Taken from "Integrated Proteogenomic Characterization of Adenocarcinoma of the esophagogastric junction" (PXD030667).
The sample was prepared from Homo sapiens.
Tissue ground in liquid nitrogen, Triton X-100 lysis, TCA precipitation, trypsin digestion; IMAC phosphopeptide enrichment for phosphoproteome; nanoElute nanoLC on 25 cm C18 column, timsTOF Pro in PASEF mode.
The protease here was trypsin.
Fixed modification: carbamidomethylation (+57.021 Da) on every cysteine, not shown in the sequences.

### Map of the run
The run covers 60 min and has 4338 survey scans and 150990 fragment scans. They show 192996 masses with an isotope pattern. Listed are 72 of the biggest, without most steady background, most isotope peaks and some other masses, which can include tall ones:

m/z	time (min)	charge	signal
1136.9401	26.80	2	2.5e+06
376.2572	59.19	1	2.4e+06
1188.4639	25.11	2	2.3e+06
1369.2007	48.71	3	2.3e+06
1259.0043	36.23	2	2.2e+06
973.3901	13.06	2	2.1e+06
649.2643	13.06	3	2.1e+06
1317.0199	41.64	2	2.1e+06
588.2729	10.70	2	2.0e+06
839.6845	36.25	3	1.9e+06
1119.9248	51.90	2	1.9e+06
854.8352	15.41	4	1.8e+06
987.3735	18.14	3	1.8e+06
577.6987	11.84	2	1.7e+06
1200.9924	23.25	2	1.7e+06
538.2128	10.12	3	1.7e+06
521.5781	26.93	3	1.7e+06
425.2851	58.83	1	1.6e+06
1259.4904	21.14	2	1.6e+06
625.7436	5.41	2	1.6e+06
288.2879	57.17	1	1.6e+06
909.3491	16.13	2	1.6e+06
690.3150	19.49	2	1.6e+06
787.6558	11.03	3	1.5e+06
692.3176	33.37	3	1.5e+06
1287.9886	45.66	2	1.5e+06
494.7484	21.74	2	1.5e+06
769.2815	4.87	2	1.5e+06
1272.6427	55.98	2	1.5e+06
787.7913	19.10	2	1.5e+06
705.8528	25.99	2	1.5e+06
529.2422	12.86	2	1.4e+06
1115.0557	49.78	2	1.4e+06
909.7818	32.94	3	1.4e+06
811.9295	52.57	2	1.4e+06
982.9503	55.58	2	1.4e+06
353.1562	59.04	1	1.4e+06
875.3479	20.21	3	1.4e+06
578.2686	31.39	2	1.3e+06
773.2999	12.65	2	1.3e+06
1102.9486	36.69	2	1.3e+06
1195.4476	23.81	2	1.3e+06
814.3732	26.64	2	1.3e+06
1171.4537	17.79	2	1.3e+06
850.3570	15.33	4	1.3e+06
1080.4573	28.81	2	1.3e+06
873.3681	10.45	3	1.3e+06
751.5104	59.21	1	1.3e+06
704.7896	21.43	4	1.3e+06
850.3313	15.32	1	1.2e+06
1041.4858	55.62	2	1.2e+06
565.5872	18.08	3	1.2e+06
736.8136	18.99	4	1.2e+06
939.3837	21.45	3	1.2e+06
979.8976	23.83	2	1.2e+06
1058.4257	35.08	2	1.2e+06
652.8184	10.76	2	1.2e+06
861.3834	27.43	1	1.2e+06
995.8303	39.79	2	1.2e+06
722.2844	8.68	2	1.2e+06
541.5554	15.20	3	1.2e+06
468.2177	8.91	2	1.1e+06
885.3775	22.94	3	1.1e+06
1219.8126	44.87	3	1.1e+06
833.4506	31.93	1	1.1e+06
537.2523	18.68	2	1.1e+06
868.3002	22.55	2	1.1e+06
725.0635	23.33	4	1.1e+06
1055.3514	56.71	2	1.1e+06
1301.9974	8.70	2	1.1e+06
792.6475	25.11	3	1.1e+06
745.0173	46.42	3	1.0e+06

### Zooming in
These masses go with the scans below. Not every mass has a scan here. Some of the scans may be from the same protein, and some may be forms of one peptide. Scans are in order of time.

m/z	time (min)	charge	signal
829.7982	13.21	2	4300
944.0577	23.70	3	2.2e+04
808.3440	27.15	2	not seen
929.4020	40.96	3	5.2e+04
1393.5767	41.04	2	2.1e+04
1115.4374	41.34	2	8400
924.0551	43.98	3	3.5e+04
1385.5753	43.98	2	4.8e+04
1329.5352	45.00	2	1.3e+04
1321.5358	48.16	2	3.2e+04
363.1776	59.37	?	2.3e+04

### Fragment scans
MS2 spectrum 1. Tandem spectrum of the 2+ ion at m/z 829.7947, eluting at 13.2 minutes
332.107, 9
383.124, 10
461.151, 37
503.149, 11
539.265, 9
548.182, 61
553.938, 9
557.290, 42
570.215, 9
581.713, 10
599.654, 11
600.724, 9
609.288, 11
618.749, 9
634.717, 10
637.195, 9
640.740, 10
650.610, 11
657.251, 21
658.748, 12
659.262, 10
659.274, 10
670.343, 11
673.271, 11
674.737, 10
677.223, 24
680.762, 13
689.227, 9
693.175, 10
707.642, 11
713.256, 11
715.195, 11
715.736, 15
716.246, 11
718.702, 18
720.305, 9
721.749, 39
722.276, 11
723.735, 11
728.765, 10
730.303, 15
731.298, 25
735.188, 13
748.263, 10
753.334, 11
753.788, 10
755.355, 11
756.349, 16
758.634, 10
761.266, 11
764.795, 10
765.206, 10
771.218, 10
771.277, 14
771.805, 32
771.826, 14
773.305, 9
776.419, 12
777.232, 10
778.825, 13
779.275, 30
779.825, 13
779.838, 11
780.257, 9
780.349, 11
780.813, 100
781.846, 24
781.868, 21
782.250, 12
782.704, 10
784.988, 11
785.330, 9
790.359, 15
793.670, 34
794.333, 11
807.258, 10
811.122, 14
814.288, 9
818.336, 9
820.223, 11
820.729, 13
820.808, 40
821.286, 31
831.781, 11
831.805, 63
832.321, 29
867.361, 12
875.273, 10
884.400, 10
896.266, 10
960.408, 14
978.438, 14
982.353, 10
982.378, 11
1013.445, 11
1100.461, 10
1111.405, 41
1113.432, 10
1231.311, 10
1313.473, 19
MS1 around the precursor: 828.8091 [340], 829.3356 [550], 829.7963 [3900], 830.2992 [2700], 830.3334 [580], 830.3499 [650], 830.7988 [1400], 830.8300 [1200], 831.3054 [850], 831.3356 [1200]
Sequence: none found

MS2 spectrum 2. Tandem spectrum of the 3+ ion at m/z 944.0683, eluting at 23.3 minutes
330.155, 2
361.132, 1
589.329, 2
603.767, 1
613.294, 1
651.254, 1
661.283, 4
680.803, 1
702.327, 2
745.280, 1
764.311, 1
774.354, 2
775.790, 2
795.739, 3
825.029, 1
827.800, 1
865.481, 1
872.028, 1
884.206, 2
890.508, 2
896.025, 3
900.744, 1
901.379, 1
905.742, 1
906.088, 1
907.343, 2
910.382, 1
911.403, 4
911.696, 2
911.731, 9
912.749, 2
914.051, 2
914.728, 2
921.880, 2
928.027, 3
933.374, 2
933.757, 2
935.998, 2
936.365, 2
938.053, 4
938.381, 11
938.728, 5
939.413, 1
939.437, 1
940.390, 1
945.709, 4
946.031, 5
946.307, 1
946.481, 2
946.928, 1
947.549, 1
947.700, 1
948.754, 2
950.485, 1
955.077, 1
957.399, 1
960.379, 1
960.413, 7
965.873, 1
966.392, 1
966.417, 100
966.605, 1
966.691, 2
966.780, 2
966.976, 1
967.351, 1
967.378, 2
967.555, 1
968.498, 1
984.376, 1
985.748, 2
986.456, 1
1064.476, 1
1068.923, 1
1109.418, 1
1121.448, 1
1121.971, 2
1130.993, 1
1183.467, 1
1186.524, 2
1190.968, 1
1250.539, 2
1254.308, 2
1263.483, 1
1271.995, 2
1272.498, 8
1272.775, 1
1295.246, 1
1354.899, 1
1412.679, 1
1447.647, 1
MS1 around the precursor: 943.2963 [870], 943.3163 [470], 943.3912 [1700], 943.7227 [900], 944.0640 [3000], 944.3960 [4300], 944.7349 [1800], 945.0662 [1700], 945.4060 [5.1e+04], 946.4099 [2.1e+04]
Sequence: unknown

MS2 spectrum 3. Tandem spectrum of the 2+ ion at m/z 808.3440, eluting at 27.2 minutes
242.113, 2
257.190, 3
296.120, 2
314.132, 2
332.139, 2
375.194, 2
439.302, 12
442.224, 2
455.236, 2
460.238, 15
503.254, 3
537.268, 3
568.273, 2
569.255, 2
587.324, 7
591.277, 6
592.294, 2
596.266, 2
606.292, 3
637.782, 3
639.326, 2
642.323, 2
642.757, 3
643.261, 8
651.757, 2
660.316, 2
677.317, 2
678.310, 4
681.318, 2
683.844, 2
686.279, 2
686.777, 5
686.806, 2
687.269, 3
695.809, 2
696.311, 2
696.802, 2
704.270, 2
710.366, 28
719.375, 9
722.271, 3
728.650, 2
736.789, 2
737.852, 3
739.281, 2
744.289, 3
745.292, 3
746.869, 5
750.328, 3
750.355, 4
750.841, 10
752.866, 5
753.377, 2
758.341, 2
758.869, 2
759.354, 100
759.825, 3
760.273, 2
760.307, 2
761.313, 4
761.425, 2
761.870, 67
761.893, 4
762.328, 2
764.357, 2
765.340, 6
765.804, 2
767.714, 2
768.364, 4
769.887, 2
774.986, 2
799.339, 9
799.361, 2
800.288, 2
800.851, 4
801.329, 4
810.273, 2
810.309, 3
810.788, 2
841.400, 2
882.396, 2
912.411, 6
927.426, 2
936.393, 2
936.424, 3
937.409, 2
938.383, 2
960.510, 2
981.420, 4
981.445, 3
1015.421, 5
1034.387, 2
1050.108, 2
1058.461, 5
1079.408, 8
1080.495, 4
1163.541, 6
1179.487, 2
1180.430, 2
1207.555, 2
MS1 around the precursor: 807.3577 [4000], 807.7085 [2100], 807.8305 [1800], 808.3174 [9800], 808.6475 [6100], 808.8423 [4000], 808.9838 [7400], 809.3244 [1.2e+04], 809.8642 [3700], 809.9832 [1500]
Sequence: KKT[Phospho]VS[Phospho]FSSMPSEK (0.99)
What each peak is: 314.132 is PSE internal, 439.302 is b4-H3PO4, 442.224 is y4-H2O, 460.238 is y4, 591.277 is y5, 606.292 is b5-H3PO4, 678.310 is y6, 704.270 is b5, 744.289 is y12^2, 759.354 is precursor-H3PO4^2, 765.340 is y7, 799.339 is precursor-H2O^2, 912.411 is y8, 927.426 is b8-H3PO4, 938.383 is b7, 981.420 is y9-H3PO4, 1058.461 is b9-H3PO4, 1079.408 is y9, 1080.495 is y10-H3PO4

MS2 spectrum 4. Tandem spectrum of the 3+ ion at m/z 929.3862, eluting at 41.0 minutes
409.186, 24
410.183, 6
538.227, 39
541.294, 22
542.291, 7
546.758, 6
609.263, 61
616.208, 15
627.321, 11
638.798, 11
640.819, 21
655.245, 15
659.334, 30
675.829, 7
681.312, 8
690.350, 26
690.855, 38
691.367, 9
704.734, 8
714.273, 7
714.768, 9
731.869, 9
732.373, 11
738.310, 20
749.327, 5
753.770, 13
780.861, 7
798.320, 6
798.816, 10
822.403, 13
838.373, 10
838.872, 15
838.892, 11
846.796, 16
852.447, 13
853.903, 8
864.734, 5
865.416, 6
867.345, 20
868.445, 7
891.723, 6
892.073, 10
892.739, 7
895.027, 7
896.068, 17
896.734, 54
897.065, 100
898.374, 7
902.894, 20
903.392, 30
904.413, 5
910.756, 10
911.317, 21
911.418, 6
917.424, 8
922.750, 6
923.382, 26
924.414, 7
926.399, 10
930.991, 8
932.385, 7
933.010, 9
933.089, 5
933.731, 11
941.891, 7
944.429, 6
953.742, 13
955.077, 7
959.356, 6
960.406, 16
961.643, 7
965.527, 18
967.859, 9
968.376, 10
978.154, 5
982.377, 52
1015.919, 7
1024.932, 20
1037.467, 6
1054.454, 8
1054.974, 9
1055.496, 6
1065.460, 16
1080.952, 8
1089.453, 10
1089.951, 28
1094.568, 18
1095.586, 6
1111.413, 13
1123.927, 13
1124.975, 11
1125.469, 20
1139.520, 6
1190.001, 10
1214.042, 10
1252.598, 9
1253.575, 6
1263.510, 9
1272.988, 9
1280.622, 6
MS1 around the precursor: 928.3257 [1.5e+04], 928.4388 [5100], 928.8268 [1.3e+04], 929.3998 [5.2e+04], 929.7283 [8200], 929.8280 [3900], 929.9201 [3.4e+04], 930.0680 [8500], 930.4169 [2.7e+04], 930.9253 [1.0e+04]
Sequence: KLPSDPDVLEGEVT[Phospho]DEDEEAEM[Oxidation]SR (0.99)
What each peak is: 409.186 is y3, 538.227 is y4, 541.294 is b5, 609.263 is y5, 640.819 is b12^2, 655.245 is y11-H3PO4^2, 690.350 is b13^2, 690.855 is b13^2 M+1, 731.869 is b14-H3PO4^2, 732.373 is b14-H3PO4^2 M+1, 738.310 is y6, 753.770 is y12^2, 780.861 is b14^2, 838.373 is b15^2, 838.872 is b15^2 M+1, 846.796 is y14^2, 852.447 is b8, 853.903 is b16-H3PO4^2, 867.345 is y7, 896.734 is precursor-H3PO4^3, 897.065 is precursor-H3PO4^3 M+1, 902.894 is b16^2, 903.392 is b16^2 M+1, 911.317 is y15^2, 911.418 is b17-H3PO4^2, 923.382 is precursor-H2O^3, 959.356 is y16-NH3^2, 960.406 is b17^2, 965.527 is b9, 967.859 is y16^2, 982.377 is y8, 1015.919 is b18-H2O^2, 1024.932 is b18^2, 1089.453 is b19^2, 1094.568 is b10, 1111.413 is y9, 1124.975 is b20^2, 1125.469 is b20^2 M+1, 1272.988 is y22^2, 1280.622 is b12

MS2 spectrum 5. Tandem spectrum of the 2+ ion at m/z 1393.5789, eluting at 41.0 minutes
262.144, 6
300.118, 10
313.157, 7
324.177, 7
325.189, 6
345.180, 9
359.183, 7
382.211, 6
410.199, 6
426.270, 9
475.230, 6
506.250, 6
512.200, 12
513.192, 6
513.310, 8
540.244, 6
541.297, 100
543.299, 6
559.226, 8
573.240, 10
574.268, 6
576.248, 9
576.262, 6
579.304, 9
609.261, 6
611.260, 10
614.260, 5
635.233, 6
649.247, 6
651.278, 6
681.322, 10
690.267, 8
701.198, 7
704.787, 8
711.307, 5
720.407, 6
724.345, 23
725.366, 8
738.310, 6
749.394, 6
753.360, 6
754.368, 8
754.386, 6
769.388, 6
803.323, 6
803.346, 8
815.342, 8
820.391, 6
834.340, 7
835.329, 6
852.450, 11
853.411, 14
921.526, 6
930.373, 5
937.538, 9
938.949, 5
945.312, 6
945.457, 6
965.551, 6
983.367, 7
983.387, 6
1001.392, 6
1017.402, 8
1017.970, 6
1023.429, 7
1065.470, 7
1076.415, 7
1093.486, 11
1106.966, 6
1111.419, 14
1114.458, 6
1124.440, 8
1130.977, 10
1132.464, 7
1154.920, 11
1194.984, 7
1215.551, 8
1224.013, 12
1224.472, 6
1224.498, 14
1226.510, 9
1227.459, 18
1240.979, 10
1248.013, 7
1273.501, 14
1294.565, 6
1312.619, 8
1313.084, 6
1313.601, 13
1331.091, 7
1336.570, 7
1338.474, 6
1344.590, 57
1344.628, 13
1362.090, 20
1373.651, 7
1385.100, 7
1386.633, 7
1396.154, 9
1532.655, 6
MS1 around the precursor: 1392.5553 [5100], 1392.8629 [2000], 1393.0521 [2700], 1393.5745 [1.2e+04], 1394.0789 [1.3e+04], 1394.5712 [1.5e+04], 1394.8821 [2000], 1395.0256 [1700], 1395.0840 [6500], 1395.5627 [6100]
The same neutral mass as scan 4, in a different charge state and at about the same time. Recurring here: scan 4's b5, b8, y5, y6 and y9.
Sequence: KLPSDPDVLEGEVT[Phospho]DEDEEAEM[Oxidation]SR (0.90)
What each peak is: 300.118 is PSD internal, 426.270 is b4, 512.200 is PSDPD internal, 541.297 is b5, 609.261 is y5, 704.787 is y12-H3PO4^2, 738.310 is y6, 852.450 is b8, 1017.402 is y17^2, 1111.419 is y9, 1224.013 is y22-H3PO4^2, 1224.472 is y21^2, 1344.590 is precursor-H3PO4^2

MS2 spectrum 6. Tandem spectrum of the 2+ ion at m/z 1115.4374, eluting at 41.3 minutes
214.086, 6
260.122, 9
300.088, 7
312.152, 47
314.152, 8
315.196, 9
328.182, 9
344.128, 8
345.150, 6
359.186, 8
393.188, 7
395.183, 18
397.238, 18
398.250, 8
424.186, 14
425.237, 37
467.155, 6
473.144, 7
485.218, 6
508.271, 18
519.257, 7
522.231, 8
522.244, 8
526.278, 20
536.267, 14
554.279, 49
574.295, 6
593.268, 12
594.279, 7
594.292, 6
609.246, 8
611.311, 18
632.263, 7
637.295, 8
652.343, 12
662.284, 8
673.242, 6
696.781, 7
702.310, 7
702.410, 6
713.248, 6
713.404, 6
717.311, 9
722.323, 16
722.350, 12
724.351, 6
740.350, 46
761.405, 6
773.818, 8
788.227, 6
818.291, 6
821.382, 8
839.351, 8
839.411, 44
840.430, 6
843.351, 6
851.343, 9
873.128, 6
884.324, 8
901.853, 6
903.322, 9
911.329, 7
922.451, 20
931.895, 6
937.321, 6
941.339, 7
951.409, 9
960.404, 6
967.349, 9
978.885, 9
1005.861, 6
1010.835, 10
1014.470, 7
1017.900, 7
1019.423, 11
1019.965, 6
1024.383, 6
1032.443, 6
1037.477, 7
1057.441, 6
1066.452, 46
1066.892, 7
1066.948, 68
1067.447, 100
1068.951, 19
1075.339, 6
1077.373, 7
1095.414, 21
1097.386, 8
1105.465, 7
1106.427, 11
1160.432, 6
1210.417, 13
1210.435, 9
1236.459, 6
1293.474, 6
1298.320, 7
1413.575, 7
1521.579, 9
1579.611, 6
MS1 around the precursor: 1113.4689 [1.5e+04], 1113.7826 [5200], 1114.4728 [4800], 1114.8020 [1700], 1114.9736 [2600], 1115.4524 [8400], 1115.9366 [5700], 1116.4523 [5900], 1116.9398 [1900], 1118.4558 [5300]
Sequence: PDVLEGEVT[Phospho]DEDEEAEMSR (0.99)
What each peak is: 312.152 is b3, 393.188 is y3, 425.237 is b4, 467.155 is GEVT[Phospho] internal, 522.231 is y4, 536.267 is b5-H2O, 554.279 is b5, 593.268 is y5, 611.311 is b6, 696.781 is y12-H3PO4^2, 722.323 is y6, 740.350 is b7, 839.411 is b8, 851.343 is y7, 903.322 is y15^2, 922.451 is b9-H3PO4, 960.404 is y17-H3PO4^2, 1017.900 is y18-H3PO4^2, 1037.477 is b10-H3PO4, 1066.452 is precursor-H3PO4^2, 1066.892 is y18^2, 1066.948 is precursor-H3PO4^2 M+1, 1067.447 is precursor-H3PO4^2 M+2, 1095.414 is y9, 1106.427 is precursor-H2O^2, 1210.435 is y10, 1293.474 is y11-H3PO4, 1521.579 is y13-H3PO4

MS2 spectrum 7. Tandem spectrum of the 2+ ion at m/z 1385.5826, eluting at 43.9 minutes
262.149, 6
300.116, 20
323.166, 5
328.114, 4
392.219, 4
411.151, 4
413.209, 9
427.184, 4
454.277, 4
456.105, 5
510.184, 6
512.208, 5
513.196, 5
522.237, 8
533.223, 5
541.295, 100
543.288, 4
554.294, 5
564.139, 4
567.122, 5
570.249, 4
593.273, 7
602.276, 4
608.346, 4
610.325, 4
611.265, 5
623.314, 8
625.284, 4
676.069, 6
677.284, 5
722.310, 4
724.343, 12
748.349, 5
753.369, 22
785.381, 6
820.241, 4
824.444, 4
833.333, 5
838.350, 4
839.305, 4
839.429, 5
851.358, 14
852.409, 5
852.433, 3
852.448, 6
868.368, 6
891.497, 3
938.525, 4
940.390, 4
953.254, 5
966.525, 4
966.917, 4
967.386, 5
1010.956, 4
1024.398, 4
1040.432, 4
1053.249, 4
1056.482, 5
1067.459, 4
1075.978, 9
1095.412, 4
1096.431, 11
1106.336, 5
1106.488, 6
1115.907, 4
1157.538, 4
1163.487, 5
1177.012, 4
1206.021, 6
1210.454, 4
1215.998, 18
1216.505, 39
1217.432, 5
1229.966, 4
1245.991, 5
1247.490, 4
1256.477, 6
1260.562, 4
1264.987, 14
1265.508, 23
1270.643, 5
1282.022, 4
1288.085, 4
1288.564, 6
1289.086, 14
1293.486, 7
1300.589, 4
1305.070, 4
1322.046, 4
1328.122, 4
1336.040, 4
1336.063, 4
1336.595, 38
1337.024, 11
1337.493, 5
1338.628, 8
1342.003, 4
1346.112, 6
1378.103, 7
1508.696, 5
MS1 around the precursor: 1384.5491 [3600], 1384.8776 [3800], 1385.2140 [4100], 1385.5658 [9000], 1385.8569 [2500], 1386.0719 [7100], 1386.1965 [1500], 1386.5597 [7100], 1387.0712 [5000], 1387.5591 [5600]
Against scan 4, the neutral mass is about 15.99 Da lighter. The peaks in common include that scan's b5 and b8. Moved by the same mass: scan 4's y4 to 522.237, y5 to 593.273, y6 to 722.310, y7 to 851.358, y9 to 1095.412.
Sequence: KLPSDPDVLEGEVT[Phospho]DEDEEAEMSR (0.99)
What each peak is: 262.149 is y2, 300.116 is PSD internal, 328.114 is DPD internal, 522.237 is y4, 541.295 is b5, 593.273 is y5, 611.265 is PSDPDV internal, 722.310 is y6, 753.369 is b7, 824.444 is a8, 833.333 is y7-H2O, 851.358 is y7, 852.448 is b8, 1075.978 is b20-H3PO4^2, 1095.412 is y9, 1206.021 is b22-H3PO4^2, 1210.454 is y10, 1215.998 is y22-H3PO4^2, 1216.505 is y22-H3PO4^2 M+1, 1245.991 is b22-H2O^2, 1256.477 is y22-NH3^2, 1264.987 is y22^2, 1293.486 is y11-H3PO4, 1336.595 is precursor-H3PO4^2

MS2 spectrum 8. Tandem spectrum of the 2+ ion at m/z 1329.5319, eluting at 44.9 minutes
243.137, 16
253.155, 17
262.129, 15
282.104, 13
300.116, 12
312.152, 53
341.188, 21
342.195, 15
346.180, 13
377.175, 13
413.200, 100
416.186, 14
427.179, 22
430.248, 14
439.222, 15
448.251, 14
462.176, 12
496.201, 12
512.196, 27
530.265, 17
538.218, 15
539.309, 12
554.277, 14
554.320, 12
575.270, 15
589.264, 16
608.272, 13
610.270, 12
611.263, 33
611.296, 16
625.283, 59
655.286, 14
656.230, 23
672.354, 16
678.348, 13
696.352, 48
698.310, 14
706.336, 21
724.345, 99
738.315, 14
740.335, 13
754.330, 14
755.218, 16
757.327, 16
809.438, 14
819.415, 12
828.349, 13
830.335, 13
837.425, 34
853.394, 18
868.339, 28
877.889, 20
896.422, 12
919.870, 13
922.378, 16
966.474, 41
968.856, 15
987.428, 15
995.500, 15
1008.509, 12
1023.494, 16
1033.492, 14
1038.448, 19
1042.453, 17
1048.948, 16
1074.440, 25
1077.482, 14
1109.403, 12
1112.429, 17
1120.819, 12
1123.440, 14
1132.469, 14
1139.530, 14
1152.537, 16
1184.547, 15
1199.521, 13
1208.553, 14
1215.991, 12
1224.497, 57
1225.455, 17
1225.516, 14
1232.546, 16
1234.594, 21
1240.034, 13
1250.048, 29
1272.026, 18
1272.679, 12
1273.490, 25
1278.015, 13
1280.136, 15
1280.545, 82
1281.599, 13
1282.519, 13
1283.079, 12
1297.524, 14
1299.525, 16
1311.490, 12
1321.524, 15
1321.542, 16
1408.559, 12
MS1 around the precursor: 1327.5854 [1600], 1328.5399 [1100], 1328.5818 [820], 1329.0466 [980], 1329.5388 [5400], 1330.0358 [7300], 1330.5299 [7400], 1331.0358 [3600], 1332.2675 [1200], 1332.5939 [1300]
Against scan 4, this peptide measures about 128.09 Da lighter. The peaks in common include scan 4's y6. Shifted by that mass: that scan's b5 to 413.200 (b4 here), b8 to 724.345 (b7 here), b9 to 837.425 (b8 here), b10 to 966.474 (b9 here), b12 to 1152.537 (b11 here).
Sequence: LPSDPDVLEGEVT[Phospho]DEDEEAEM[Oxidation]SR (0.60) or LPSDPDVLEGEVTDEDEEAEM[Oxidation]S[Phospho]R (0.25)
These differ only in where the modification sits.
What each peak is (first sequence): 300.116 is PSD internal, 312.152 is PDV internal, 413.200 is b4, 427.179 is DPDV internal, 512.196 is PSDPD internal, 554.277 is PDVLE internal, 611.263 is PSDPDV internal, 625.283 is b6, 696.352 is a7, 706.336 is b7-H2O, 724.345 is b7, 738.315 is y6, 809.438 is a8, 819.415 is b8-H2O, 837.425 is b8, 966.474 is b9, 995.500 is a10, 1023.494 is b10, 1074.440 is y19-H3PO4^2, 1123.440 is y19^2, 1152.537 is b11, 1280.545 is precursor-H3PO4^2, 1297.524 is precursor-CH4SO^2, 1408.559 is y12-H3PO4

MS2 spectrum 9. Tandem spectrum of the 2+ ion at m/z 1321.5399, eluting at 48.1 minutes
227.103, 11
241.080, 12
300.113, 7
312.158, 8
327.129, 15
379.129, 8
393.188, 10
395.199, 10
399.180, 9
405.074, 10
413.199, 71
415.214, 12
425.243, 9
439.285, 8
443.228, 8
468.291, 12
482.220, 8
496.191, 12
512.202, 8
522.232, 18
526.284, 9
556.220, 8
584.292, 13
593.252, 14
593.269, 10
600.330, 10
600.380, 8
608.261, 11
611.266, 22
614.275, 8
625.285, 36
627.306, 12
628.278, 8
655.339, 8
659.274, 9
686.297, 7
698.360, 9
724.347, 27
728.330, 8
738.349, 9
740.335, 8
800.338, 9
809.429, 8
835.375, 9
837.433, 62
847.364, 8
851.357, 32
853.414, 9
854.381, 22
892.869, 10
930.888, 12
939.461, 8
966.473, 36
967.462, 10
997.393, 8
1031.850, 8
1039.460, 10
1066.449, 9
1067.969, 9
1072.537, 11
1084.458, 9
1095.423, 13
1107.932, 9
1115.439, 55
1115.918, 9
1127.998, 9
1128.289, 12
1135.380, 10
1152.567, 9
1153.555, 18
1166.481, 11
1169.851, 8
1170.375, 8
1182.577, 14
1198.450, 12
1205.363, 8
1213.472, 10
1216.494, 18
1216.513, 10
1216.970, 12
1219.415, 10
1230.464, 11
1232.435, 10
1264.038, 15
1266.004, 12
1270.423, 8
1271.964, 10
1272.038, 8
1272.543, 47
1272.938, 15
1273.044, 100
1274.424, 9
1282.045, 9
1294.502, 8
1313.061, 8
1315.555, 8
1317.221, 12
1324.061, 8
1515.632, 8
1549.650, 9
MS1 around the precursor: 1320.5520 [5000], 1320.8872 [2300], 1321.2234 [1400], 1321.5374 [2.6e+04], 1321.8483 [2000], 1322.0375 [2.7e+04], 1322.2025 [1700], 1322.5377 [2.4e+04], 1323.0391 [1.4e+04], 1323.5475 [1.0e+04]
Compared with scan 7, the neutral mass is about 128.09 Da lighter. Shared peaks include that scan's y4, y5, y7 and y9. Moved by the same mass: scan 7's b5 to 413.199 (b4 here), b7 to 625.285 (b6 here), b8 to 724.347 (b7 here).
Sequence: LPSDPDVLEGEVT[Phospho]DEDEEAEMSR (0.98)
What each peak is: 393.188 is y3, 413.199 is b4, 522.232 is y4, 593.269 is y5, 611.266 is PSDPDV internal, 625.285 is b6, 724.347 is b7, 837.433 is b8, 851.357 is y7, 966.473 is b9, 1066.449 is y19-H3PO4^2, 1095.423 is y9, 1115.439 is y19^2, 1272.543 is precursor-H3PO4^2, 1273.044 is precursor-H3PO4^2 M+1

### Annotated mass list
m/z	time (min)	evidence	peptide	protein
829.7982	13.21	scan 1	not assigned	-
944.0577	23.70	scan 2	not assigned	-
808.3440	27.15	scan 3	KKT[Phospho]VS[Phospho]FSSMPSEK	PLCL1
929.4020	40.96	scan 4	KLPSDPDVLEGEVT[Phospho]DEDEEAEM[Oxidation]SR	PLCL1
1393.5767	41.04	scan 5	KLPSDPDVLEGEVT[Phospho]DEDEEAEM[Oxidation]SR	PLCL1
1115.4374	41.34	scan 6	PDVLEGEVT[Phospho]DEDEEAEMSR	PLCL1
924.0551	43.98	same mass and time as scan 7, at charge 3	KLPSDPDVLEGEVT[Phospho]DEDEEAEMSR	PLCL1
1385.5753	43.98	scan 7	KLPSDPDVLEGEVT[Phospho]DEDEEAEMSR	PLCL1
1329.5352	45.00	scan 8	LPSDPDVLEGEVT[Phospho]DEDEEAEM[Oxidation]SR (site uncertain)	PLCL1
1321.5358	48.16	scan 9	LPSDPDVLEGEVT[Phospho]DEDEEAEMSR	PLCL1
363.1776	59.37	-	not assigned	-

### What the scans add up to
- Scans 3, 4, 5, 6, 7, 8 and 9: 4 peptides of Inactive phospholipase C-like protein 1 (PLCL1, Q15111). These scans cover residues 91-103 and 543-566 of its 1095 residues.